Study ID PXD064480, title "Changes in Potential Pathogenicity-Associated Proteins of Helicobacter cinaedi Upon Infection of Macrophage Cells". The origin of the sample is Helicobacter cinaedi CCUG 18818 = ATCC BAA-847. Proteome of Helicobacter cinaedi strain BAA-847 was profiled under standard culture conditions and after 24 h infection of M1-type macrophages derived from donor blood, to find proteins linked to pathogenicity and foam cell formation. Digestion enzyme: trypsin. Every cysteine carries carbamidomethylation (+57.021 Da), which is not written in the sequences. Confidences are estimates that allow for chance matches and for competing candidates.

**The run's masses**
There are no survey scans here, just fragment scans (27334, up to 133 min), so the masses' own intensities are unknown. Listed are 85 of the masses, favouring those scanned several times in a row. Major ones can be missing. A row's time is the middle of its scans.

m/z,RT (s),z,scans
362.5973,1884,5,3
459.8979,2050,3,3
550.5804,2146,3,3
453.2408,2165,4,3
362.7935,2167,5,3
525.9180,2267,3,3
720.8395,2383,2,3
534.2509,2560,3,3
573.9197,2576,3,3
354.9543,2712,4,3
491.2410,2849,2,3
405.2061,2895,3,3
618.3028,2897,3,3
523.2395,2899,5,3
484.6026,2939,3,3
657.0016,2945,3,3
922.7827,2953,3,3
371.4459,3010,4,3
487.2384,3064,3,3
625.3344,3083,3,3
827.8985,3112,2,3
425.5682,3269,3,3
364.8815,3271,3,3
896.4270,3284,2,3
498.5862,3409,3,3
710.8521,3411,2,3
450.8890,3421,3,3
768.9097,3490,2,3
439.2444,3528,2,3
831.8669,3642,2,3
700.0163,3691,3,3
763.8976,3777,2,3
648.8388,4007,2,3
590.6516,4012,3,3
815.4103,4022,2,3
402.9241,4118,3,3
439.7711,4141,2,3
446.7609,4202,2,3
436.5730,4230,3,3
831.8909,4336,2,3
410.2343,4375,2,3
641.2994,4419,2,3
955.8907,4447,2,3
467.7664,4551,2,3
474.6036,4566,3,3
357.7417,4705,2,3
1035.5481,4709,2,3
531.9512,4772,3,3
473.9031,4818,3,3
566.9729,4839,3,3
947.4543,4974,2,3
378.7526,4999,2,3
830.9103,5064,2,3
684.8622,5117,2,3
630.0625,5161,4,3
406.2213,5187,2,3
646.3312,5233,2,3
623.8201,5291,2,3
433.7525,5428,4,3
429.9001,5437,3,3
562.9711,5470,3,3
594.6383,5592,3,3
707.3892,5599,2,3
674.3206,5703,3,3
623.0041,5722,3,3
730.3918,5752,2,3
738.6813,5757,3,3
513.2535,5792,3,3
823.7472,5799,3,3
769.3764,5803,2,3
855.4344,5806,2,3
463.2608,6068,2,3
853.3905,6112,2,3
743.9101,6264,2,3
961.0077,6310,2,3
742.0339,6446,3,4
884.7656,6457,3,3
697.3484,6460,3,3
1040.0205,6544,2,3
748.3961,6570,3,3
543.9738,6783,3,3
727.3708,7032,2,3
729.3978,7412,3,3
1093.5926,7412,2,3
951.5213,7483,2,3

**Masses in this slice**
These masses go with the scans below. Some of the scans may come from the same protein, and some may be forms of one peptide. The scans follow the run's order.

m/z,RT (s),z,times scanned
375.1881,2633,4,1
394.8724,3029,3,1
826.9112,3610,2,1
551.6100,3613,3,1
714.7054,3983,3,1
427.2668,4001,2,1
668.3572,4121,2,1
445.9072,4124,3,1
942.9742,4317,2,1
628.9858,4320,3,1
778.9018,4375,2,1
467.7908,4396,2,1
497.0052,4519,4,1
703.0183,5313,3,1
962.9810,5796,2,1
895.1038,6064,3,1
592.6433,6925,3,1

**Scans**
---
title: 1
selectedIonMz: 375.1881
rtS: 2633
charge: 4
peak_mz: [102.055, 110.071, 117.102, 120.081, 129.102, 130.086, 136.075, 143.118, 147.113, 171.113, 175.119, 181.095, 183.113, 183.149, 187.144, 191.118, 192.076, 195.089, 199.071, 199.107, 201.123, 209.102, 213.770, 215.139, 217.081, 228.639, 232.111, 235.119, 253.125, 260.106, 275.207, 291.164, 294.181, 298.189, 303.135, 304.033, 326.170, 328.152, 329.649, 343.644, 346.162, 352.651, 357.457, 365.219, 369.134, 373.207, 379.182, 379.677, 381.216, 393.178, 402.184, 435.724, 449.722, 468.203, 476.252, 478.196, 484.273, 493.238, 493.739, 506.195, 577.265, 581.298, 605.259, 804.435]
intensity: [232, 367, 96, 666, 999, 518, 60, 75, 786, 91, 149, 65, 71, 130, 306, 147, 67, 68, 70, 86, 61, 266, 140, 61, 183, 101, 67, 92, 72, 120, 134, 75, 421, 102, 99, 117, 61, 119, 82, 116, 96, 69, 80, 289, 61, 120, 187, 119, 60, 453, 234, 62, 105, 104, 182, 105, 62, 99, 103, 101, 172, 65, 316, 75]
Explained peaks: -
ID: no reliable match

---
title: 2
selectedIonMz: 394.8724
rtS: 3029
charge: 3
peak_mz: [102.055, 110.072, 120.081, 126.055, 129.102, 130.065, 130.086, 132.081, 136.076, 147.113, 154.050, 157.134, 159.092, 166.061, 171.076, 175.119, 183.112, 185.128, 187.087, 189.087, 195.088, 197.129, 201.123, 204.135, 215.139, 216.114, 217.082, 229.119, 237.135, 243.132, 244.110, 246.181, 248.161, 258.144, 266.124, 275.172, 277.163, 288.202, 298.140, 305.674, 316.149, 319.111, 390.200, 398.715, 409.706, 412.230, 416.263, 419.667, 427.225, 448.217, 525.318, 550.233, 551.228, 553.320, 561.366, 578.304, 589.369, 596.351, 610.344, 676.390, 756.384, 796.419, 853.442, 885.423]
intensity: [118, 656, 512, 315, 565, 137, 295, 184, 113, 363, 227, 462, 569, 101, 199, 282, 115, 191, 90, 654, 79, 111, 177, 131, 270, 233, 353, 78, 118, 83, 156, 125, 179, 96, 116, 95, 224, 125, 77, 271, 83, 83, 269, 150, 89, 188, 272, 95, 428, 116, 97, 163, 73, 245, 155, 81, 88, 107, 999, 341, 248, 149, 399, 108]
Explained peaks: 175.12 y1 | 288.20 y2 | 416.26 y3 | 553.32 y4 | 277.16 y4²⁺ | 610.34 y5 | 305.67 y5²⁺ | 796.42 y6 | 398.72 y6²⁺ | 853.44 y7 | 427.23 y7²⁺ | 217.08 b2 | 390.20 y6-NH3²⁺ | 189.09 a2 | 195.09 internal GH | 215.14 internal EI-CO | 216.11 internal GW-CO | 243.13 internal EI | 244.11 internal GW | 266.12 internal HQ | 102.06 immonium E | 110.07 immonium H | 159.09 immonium W
ID: SEIGWGHQIR
Reliability: confident, 99%
Other contenders: -

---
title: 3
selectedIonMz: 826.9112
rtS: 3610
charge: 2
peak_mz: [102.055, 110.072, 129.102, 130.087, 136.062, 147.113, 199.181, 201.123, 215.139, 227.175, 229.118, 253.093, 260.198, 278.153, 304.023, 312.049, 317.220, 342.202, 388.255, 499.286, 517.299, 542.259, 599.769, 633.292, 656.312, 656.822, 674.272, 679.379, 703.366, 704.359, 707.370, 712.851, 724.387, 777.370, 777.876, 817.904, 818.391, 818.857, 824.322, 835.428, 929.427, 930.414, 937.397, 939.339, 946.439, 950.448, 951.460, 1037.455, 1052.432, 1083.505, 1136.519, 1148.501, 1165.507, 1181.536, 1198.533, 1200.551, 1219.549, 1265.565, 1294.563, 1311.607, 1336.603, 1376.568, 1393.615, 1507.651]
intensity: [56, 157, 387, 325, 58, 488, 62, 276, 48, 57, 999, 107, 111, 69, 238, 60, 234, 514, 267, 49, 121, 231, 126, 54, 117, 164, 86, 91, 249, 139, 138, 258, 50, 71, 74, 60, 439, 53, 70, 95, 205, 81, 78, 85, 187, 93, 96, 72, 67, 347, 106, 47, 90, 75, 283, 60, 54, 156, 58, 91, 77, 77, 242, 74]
Explained peaks: 147.11 y1 | 260.20 y2 | 317.22 y3 | 388.26 y4 | 517.30 y5 | 703.37 y7 | 818.39 y8 | 946.44 y9 | 1083.51 y10 | 542.26 y10²⁺ | 1198.53 y11 | 599.77 y11²⁺ | 1311.61 y12 | 656.31 y12²⁺ | 712.85 y13²⁺ | 777.37 y14²⁺ | 229.12 b2 | 342.20 b3 | 707.37 b6 | 835.43 b7 | 950.45 b8 | 1136.52 b10 | 1265.57 b11 | 633.29 b11²⁺ | 1336.60 b12 | 1393.62 b13 | 129.10 y1-H2O | 130.09 y1-NH3 | 499.29 y5-H2O | 929.43 y9-NH3 | 201.12 a2 | 679.38 a6 | 817.90 precursor-H2O²⁺ | 199.18 internal LL-CO | 227.18 internal LL | 253.09 internal DH | 102.06 immonium E | 110.07 immonium H | 777.88 y14²⁺ isotope | 951.46 b8 isotope
ID: VELLDHQDGEEAGIK
Reliability: confident, 99%
Other contenders: -

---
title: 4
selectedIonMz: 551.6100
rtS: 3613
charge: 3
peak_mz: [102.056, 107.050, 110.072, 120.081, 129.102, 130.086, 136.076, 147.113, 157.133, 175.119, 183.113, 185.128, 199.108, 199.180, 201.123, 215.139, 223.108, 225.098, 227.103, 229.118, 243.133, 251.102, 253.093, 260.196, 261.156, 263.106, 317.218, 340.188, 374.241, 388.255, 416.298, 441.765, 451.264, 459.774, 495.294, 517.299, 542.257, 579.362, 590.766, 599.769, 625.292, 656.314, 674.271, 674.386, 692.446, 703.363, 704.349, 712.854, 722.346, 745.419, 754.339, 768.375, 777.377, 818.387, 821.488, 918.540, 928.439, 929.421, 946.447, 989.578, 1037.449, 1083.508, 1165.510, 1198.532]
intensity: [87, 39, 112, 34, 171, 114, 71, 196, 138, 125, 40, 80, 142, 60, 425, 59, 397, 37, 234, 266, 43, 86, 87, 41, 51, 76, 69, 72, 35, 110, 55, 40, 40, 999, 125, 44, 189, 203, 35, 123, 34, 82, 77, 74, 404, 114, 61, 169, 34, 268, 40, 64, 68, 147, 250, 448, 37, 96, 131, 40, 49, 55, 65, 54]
The same neutral mass as scan 3, at another charge and at about the same time. The peaks in common include that scan's y9, y10, y10²⁺, y11, y11²⁺, y12²⁺, y13²⁺ and y14²⁺.
Explained peaks: 147.11 y1 | 260.20 y2 | 317.22 y3 | 388.26 y4 | 517.30 y5 | 703.36 y7 | 818.39 y8 | 946.45 y9 | 1083.51 y10 | 542.26 y10²⁺ | 1198.53 y11 | 599.77 y11²⁺ | 656.31 y12²⁺ | 712.85 y13²⁺ | 777.38 y14²⁺ | 229.12 b2 | 129.10 y1-H2O | 130.09 y1-NH3 | 928.44 y9-H2O | 929.42 y9-NH3 | 590.77 y11-H2O²⁺ | 768.38 y14-H2O²⁺ | 201.12 a2 | 102.06 immonium E | 110.07 immonium H
ID: VELLDHQDGEEAGIK
Reliability: confident, 99%
Other contenders: -

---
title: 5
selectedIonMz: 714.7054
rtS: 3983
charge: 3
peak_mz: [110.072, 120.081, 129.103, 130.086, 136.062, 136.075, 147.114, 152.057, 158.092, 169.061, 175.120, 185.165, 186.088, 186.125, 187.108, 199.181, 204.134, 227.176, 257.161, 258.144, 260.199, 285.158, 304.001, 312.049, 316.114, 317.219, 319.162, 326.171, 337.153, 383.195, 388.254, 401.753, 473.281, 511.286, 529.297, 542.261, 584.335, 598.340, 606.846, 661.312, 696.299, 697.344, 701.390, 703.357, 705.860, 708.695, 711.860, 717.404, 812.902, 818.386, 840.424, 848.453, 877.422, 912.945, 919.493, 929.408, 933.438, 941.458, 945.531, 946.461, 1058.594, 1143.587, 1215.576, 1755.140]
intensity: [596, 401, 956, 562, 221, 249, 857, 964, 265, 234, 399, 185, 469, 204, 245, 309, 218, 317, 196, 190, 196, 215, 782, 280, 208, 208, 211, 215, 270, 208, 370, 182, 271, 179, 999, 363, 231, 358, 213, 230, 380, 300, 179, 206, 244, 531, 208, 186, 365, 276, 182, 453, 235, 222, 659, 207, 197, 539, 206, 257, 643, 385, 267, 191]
Explained peaks: 147.11 y1 | 260.20 y2 | 317.22 y3 | 388.25 y4 | 703.36 y7 | 818.39 y8 | 946.46 y9 | 542.26 y10²⁺ | 717.40 b6 | 1058.59 b9 | 598.34 b10²⁺ | 812.90 b14²⁺ | 877.42 b15²⁺ | 912.95 b16²⁺ | 941.46 b17²⁺ | 129.10 y1-H2O | 130.09 y1-NH3 | 929.41 y9-NH3 | 708.70 precursor-NH3³⁺ | 316.11 internal GEE | 110.07 immonium H | 120.08 immonium F
ID: RGFKVELLDHQDGEEAGIK via the M+1 peak
Reliability: confident, 99%
Other contenders: -

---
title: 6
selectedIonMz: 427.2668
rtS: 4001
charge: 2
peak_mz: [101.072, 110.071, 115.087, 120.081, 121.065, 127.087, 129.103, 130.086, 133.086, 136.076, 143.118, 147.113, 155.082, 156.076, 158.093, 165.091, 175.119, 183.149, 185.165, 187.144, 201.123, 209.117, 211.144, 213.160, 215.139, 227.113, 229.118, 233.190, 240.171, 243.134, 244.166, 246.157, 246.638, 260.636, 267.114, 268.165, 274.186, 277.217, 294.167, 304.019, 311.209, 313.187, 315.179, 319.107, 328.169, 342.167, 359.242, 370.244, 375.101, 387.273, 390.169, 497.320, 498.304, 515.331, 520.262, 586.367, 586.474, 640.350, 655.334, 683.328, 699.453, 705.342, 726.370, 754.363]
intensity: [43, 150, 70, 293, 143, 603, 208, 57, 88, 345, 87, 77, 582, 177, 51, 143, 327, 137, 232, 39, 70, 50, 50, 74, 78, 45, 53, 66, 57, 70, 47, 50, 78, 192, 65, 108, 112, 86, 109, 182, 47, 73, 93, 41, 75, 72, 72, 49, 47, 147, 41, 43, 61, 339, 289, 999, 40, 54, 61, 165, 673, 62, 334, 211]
Explained peaks: 175.12 y1 | 274.19 y2 | 387.27 y3 | 515.33 y4 | 586.37 y5 | 699.45 y6 | 155.08 b2 | 268.17 b3 | 158.09 y1-NH3 | 370.24 y3-NH3 | 497.32 y4-H2O | 498.30 y4-NH3 | 127.09 a2 | 240.17 a3 | 183.15 internal PL-CO | 185.17 internal LV-CO | 211.14 internal PL | 213.16 internal LV | 313.19 internal LAQ | 101.07 immonium Q
ID: GPLAQLVR
Reliability: confident, 99%
Other contenders: -

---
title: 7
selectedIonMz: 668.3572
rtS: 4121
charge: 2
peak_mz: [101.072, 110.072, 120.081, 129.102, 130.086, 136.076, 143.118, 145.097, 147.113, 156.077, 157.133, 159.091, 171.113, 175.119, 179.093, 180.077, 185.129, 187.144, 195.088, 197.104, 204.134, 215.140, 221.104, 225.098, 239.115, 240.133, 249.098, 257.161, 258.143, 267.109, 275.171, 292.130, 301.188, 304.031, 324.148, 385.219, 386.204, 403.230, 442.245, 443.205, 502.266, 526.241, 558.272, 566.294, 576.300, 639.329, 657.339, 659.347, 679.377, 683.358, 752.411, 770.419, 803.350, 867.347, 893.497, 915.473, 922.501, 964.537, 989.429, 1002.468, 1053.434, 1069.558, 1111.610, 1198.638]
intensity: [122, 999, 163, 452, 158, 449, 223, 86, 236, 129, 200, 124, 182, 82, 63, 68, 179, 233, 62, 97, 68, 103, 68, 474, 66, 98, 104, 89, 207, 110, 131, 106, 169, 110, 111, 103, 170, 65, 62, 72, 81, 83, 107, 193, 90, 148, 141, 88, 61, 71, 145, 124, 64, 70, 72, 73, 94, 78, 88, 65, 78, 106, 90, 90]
Explained peaks: 147.11 y1 | 275.17 y2 | 403.23 y3 | 566.29 y4 | 679.38 y5 | 893.50 y7 | 964.54 y8 | 1111.61 y9 | 1198.64 y10 | 225.10 b2 | 443.21 b4 | 657.34 b6 | 770.42 b7 | 129.10 y1-H2O | 130.09 y1-NH3 | 257.16 y2-H2O | 258.14 y2-NH3 | 385.22 y3-H2O | 386.20 y3-NH3 | 526.24 b5-H2O | 639.33 b6-H2O | 752.41 b7-H2O | 915.47 b8-H2O | 197.10 a2 | 659.35 precursor-H2O²⁺ | 187.14 internal TL-CO | 215.14 internal TL | 292.13 internal YQ | 101.07 immonium Q | 110.07 immonium H | 120.08 immonium F | 136.08 immonium Y
ID: HSFATLLYQQK
Reliability: confident, 99%
Other contenders: -

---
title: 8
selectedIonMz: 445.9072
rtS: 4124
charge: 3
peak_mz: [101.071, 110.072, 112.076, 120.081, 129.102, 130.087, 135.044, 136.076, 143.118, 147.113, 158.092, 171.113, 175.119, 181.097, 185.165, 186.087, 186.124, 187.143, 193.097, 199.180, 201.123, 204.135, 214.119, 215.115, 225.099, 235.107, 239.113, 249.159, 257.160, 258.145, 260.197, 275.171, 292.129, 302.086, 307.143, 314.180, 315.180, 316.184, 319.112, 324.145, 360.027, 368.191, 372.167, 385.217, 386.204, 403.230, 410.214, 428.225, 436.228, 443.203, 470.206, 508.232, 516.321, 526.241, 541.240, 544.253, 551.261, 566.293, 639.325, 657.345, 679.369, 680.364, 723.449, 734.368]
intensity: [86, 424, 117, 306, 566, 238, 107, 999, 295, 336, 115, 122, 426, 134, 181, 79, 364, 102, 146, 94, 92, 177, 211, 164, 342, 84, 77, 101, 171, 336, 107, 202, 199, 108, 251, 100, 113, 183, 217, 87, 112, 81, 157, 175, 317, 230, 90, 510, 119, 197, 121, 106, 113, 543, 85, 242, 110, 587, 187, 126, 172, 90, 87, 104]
Same neutral mass as scan 7, in a different charge state and at about the same time. Recurring here: that scan's b2, b4, y1, y2, y3 and y4.
Explained peaks: 147.11 y1 | 275.17 y2 | 403.23 y3 | 566.29 y4 | 225.10 b2 | 372.17 b3 | 443.20 b4 | 544.25 b5 | 129.10 y1-H2O | 130.09 y1-NH3 | 257.16 y2-H2O | 258.15 y2-NH3 | 385.22 y3-H2O | 386.20 y3-NH3 | 526.24 b5-H2O | 639.33 b6-H2O | 235.11 internal SF | 292.13 internal YQ | 101.07 immonium Q | 110.07 immonium H | 120.08 immonium F | 136.08 immonium Y
ID: HSFATLLYQQK
Reliability: confident, 99%
Other contenders: -

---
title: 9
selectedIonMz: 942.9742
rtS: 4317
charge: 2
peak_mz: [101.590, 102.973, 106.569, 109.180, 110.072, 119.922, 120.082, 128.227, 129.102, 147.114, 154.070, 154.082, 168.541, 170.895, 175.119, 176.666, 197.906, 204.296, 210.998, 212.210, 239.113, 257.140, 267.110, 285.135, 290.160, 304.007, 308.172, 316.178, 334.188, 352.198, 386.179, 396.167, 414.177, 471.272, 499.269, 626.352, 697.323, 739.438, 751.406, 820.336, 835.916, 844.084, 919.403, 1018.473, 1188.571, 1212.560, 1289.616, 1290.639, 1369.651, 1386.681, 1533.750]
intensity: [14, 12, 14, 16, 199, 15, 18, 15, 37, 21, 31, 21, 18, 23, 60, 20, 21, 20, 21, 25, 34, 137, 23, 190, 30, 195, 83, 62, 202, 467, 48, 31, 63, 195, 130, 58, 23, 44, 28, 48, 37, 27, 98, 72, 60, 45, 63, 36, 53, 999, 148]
Explained peaks: 175.12 y1 | 820.34 y6 | 919.40 y7 | 1018.47 y8 | 1188.57 y10 | 1289.62 y11 | 1386.68 y12 | 1533.75 y13 | 352.20 b3 | 499.27 b4 | 386.18 y3-H2O | 1369.65 y12-NH3 | 334.19 b3-H2O | 471.27 a4 | 239.11 internal TH | 257.14 internal HF-CO | 285.14 internal HF | 110.07 immonium H | 120.08 immonium F
ID: ITHFPTGIVVQCQNDR
Reliability: confident, 99%
Other contenders: -

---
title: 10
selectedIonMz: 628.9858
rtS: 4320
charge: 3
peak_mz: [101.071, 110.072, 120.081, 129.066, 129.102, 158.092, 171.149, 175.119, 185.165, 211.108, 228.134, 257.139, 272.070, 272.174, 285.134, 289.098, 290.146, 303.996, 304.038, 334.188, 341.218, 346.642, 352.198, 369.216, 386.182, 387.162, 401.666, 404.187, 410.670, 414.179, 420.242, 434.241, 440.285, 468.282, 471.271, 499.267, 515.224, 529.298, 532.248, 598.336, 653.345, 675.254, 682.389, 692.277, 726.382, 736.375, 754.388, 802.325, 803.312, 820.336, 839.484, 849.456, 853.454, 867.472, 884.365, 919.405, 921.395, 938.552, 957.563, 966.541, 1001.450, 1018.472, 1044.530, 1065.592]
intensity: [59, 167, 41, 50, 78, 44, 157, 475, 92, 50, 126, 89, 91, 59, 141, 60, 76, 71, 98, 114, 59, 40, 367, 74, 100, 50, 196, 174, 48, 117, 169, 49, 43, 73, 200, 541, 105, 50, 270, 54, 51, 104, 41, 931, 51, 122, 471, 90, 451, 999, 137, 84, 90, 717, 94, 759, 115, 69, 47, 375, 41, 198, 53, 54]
Same neutral mass as scan 9, at another charge and at about the same time. Shared peaks include that scan's b3, b4, y1, y6, y7 and y8.
Explained peaks: 175.12 y1 | 290.15 y2 | 404.19 y3 | 532.25 y4 | 692.28 y5 | 346.64 y5²⁺ | 820.34 y6 | 410.67 y6²⁺ | 919.41 y7 | 1018.47 y8 | 352.20 b3 | 499.27 b4 | 754.39 b7 | 867.47 b8 | 434.24 b8²⁺ | 966.54 b9 | 158.09 y1-NH3 | 386.18 y3-H2O | 387.16 y3-NH3 | 515.22 y4-NH3 | 675.25 y5-NH3 | 802.33 y6-H2O | 803.31 y6-NH3 | 401.67 y6-H2O²⁺ | 1001.45 y8-NH3 | 334.19 b3-H2O | 736.38 b7-H2O | 849.46 b8-H2O | 471.27 a4 | 938.55 a9 | 228.13 internal VQ | 257.14 internal HF-CO | 285.13 internal HF | 289.10 internal QC | 369.22 internal PTGI | 440.29 internal IVVQ | 468.28 internal PTGIV | 101.07 immonium Q | 110.07 immonium H | 120.08 immonium F
ID: ITHFPTGIVVQCQNDR
Reliability: confident, 99%
Other contenders: -

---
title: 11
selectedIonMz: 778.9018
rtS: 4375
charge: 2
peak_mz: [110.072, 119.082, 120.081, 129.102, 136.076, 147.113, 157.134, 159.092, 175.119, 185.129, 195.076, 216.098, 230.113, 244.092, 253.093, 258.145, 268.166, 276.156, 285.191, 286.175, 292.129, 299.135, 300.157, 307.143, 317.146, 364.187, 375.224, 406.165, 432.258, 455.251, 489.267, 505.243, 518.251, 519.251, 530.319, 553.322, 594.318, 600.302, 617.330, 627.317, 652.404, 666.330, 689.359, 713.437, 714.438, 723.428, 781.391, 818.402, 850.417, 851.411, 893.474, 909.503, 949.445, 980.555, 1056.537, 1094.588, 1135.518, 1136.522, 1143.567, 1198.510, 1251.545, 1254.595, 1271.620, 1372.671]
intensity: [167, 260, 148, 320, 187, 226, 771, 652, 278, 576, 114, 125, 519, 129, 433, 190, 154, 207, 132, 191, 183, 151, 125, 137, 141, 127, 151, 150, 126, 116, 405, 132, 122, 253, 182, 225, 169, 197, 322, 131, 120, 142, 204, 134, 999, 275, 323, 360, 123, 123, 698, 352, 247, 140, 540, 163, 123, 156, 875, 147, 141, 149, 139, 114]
Explained peaks: 147.11 y1 | 276.16 y2 | 375.22 y3 | 489.27 y4 | 617.33 y5 | 893.47 y7 | 1056.54 y8 | 1143.57 y9 | 1271.62 y10 | 1372.67 y11 | 185.13 b2 | 286.18 b3 | 129.10 y1-H2O | 258.15 y2-H2O | 600.30 y5-NH3 | 1254.60 y10-NH3 | 627.32 y10-H2O²⁺ | 268.17 b3-H2O | 157.13 a2 | 299.14 internal TQS-H2O | 317.15 internal TQS | 364.19 internal SYI | 505.24 internal YQNV | 136.08 immonium Y
ID: ALTQSYIYQNVEK
Reliability: confident, 99%
Other contenders: -
Likely also present: IGEVHDGAATMDWMEQEKER/3 at m/z 778.02, with 175.12 y1 | 300.16 b3 | 432.26 y3 | 689.36 y5 | 818.40 y6 | 949.45 y7 | 1135.52 y8

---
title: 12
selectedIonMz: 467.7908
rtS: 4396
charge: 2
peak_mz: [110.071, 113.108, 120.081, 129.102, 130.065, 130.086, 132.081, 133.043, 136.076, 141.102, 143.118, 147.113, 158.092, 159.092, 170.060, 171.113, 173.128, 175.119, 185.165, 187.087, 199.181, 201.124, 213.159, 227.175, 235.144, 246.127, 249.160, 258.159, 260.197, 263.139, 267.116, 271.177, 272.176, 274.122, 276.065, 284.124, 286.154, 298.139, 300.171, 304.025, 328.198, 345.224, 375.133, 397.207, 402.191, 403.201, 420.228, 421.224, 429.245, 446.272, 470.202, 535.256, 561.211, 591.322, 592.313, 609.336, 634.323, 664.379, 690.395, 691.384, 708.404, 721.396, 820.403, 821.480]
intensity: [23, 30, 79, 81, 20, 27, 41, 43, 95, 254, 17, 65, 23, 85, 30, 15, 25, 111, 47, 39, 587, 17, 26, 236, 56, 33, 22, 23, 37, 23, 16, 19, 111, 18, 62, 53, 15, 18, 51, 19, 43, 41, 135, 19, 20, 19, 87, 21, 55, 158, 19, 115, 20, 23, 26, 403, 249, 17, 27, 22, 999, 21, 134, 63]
Explained peaks: 175.12 y1 | 345.22 y3 | 446.27 y4 | 609.34 y5 | 708.40 y6 | 821.48 y7 | 227.18 b2 | 158.09 y1-NH3 | 271.18 y2-NH3 | 328.20 y3-NH3 | 429.25 y4-NH3 | 591.32 y5-H2O | 592.31 y5-NH3 | 690.40 y6-H2O | 691.38 y6-NH3 | 199.18 a2 | 143.12 internal GI-CO | 171.11 internal GI | 185.17 internal IV-CO | 213.16 internal IV | 235.14 internal VY-CO | 263.14 internal VY | 136.08 immonium Y
ID: LIVYTGIR
Reliability: confident, 99%
Other contenders: -
Likely also present: IWVDCIK/2 at m/z 467.25, with 147.11 y1 | 260.20 y2 | 300.17 b2 | 420.23 y3 | 535.26 y4 | 634.32 y5 | 820.40 y6

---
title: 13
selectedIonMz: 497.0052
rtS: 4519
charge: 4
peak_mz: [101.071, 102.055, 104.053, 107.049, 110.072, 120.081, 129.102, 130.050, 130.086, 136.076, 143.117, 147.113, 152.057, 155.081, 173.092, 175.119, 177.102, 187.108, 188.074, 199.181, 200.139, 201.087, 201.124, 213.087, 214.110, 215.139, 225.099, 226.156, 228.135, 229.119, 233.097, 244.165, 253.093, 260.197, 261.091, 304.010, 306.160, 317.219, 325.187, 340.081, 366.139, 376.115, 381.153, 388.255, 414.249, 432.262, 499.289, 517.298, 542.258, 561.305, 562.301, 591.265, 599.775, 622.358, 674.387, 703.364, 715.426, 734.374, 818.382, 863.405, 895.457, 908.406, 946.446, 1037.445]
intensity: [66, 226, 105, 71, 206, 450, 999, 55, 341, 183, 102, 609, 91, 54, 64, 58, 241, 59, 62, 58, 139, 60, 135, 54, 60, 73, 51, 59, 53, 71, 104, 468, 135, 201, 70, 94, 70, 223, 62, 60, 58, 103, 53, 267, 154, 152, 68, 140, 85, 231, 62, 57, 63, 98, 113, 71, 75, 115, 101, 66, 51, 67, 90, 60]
Against scan 4, the neutral mass is about 332.18 Da heavier. The peaks in common include that scan's y3, y4, y5, y7, y8, y9, y10²⁺ and y11²⁺. Shifted by that mass: that scan's b2 to 561.31 (b5 here).
Explained peaks: 147.11 y1 | 260.20 y2 | 317.22 y3 | 388.26 y4 | 517.30 y5 | 703.36 y7 | 818.38 y8 | 946.45 y9 | 542.26 y10²⁺ | 599.78 y11²⁺ | 432.26 b4 | 561.31 b5 | 674.39 b6 | 863.41 b16²⁺ | 129.10 y1-H2O | 130.09 y1-NH3 | 499.29 y5-H2O | 591.27 y11-NH3²⁺ | 414.25 b4-H2O | 177.10 a2 | 173.09 internal EA-CO | 201.09 internal EA | 201.12 internal VE-CO | 225.10 internal DH-CO | 229.12 internal VE | 253.09 internal DH | 381.15 internal DHQ | 101.07 immonium Q | 102.06 immonium E | 110.07 immonium H | 120.08 immonium F
ID: GFKVELLDHQDGEEAGIK
Reliability: confident, 99%
Other contenders: -

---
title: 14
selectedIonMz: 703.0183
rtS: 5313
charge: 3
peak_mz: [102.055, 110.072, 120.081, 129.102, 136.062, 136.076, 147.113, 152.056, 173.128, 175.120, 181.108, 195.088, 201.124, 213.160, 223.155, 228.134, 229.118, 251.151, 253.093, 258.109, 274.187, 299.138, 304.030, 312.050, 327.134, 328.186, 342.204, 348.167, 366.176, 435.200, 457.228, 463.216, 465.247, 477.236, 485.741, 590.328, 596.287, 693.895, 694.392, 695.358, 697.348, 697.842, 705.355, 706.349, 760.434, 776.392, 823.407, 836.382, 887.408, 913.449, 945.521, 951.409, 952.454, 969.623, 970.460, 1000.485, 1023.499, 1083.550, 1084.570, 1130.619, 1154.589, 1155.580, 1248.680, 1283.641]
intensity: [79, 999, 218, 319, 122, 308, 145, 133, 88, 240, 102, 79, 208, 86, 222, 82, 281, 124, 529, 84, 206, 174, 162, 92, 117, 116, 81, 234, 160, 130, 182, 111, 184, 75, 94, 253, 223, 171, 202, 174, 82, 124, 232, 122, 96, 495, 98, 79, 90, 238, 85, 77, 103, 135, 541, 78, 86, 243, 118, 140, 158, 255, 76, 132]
Explained peaks: 175.12 y1 | 477.24 y4 | 590.33 y5 | 705.36 y6 | 776.39 y7 | 913.45 y8 | 457.23 y8²⁺ | 970.46 y9 | 485.74 y9²⁺ | 1083.55 y10 | 1154.59 y11 | 1283.64 y12 | 706.35 y13²⁺ | 253.09 b2 | 366.18 b3 | 465.25 b4 | 596.29 b5 | 695.36 b6 | 823.41 b7 | 952.45 b8 | 1023.50 b9 | 697.35 y13-H2O²⁺ | 697.84 y13-NH3²⁺ | 348.17 b3-H2O | 195.09 internal GH | 201.12 internal DL-CO | 213.16 internal LV | 228.13 internal VQ | 229.12 internal DL | 258.11 internal QE | 328.19 internal DLV | 102.06 immonium E | 110.07 immonium H
ID: HDLVMVQEALGHADLNTSR via the M+1 peak
Reliability: confident, 99%
Other contenders: -

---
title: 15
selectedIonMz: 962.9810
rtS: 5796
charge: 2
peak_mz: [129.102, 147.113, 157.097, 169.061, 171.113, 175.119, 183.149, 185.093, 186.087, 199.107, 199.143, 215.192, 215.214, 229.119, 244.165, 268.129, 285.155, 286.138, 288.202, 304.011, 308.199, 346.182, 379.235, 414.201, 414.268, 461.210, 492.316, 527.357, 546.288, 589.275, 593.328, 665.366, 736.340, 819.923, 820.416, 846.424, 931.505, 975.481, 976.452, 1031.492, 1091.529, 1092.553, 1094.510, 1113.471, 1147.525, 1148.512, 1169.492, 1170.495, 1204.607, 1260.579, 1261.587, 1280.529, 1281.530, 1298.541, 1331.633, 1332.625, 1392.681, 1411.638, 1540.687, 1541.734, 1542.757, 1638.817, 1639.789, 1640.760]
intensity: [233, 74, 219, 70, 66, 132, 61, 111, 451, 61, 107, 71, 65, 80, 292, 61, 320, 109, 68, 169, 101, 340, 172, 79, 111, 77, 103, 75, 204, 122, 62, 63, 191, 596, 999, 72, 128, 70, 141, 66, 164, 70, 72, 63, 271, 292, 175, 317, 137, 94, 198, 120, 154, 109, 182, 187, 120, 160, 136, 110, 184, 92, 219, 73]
Explained peaks: -
ID: no reliable match
Several fragments fit a peptide of similar m/z: GVESCGMLCSSTELGLPK/2 at m/z 962.94, with 147.11 y1 | 157.10 b2 | 244.17 y2 | 286.14 b3 | 414.27 y4 | 527.36 y5 | 931.51 y9 | 1392.68 y13

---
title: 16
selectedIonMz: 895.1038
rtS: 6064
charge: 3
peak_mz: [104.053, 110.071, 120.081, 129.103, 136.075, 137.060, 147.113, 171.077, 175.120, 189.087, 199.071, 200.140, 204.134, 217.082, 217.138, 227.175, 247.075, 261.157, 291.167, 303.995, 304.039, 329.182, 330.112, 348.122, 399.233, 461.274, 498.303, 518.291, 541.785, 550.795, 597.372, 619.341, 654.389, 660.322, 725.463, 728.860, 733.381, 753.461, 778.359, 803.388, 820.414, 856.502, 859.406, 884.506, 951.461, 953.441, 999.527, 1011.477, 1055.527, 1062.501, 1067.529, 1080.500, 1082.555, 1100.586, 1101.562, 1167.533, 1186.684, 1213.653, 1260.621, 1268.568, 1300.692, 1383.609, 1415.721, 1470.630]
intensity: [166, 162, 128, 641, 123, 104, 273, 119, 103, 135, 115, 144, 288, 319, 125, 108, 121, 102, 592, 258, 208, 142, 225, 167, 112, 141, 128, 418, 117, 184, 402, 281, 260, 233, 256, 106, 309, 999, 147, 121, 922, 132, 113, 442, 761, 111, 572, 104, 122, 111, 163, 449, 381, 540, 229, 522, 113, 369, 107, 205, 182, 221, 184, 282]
Explained peaks: 147.11 y1 | 204.13 y2 | 291.17 y3 | 461.27 y5 | 518.29 y6 | 619.34 y7 | 733.38 y8 | 820.41 y9 | 951.46 y10 | 1080.50 y11 | 1167.53 y12 | 1268.57 y13 | 1383.61 y14 | 1470.63 y15 | 399.23 b3 | 498.30 b4 | 597.37 b5 | 654.39 b6 | 753.46 b7 | 884.51 b8 | 999.53 b9 | 1100.59 b10 | 550.80 b10²⁺ | 1213.65 b11 | 1300.69 b12 | 1415.72 b13 | 129.10 y1-H2O | 803.39 y9-NH3 | 1062.50 y11-H2O | 1082.56 b10-H2O | 541.79 b10-H2O²⁺ | 725.46 a7 | 856.50 a8 | 171.08 internal TS-H2O | 189.09 internal TS | 199.07 internal DT-H2O | 217.08 internal DT | 247.08 internal MD | 329.18 internal TGGL | 330.11 internal MDT-H2O | 348.12 internal MDT | 104.05 immonium M
ID: LREVVGVMDTLSDTSEMSNTGGLSGK
Reliability: confident, 99%
Other contenders: -

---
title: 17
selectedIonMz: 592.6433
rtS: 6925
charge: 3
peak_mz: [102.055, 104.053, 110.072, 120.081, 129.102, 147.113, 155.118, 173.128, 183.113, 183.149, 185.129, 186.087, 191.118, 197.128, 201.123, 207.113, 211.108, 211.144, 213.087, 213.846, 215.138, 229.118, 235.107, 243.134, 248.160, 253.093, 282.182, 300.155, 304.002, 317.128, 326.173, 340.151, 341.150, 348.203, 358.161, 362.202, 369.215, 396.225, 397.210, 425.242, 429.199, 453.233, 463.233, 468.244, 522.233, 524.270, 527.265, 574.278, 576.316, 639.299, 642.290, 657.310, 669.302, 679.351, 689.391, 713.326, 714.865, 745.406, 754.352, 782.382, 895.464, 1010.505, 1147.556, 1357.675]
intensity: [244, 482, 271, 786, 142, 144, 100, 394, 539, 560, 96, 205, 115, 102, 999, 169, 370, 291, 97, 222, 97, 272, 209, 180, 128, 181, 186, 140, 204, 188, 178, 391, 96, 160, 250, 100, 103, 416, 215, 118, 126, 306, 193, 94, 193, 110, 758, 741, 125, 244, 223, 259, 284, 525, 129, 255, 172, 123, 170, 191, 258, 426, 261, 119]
Explained peaks: 147.11 y1 | 248.16 y2 | 362.20 y3 | 522.23 y4 | 669.30 y5 | 782.38 y6 | 895.46 y7 | 1010.51 y8 | 1147.56 y9 | 574.28 y9²⁺ | 1357.68 y11 | 679.35 y11²⁺ | 714.87 y12²⁺ | 201.12 b2 | 129.10 y1-H2O | 183.11 b2-H2O | 173.13 a2 | 282.18 internal APL | 348.20 internal PLH | 576.32 internal PLHDL | 110.07 immonium H | 120.08 immonium F
ID: LSFAPLHDLLFCNTK
Reliability: confident, 99%
Other contenders: -

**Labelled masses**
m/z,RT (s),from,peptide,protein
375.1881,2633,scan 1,unassigned,-
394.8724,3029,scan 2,SEIGWGHQIR,prfB
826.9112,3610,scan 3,VELLDHQDGEEAGIK,prfB
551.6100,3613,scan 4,VELLDHQDGEEAGIK,prfB
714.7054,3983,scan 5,RGFKVELLDHQDGEEAGIK via the M+1 peak,prfB
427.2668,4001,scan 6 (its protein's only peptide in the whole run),GPLAQLVR,Cell wall polymerase (A0AAI8MP24) (rests on one peptide)
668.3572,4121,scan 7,HSFATLLYQQK,xerD
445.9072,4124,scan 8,HSFATLLYQQK,xerD
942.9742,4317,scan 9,ITHFPTGIVVQCQNDR,prfB
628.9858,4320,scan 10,ITHFPTGIVVQCQNDR,prfB
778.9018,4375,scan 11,ALTQSYIYQNVEK,xerD
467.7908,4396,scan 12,LIVYTGIR,xerD
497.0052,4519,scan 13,GFKVELLDHQDGEEAGIK,prfB
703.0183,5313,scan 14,HDLVMVQEALGHADLNTSR via the M+1 peak,xerD
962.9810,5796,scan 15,unassigned,-
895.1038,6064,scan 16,LREVVGVMDTLSDTSEMSNTGGLSGK,xerD
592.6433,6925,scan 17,LSFAPLHDLLFCNTK,xerD

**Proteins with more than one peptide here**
- Scans 2, 3, 4, 5, 9, 10 and 13: 5 peptides of Peptide chain release factor 2 (prfB, A0AAI8QG08). These scans cover residues 158-176, 262-277 and 312-321 of its 365 residues.
- Scans 7, 8, 11, 12, 14, 16 and 17: 6 peptides of Tyrosine recombinase XerH (xerD, A0AAI8MMC8). These scans cover residues 199-206, 258-272, 275-287, 306-335 and 345-370 of its 393 residues.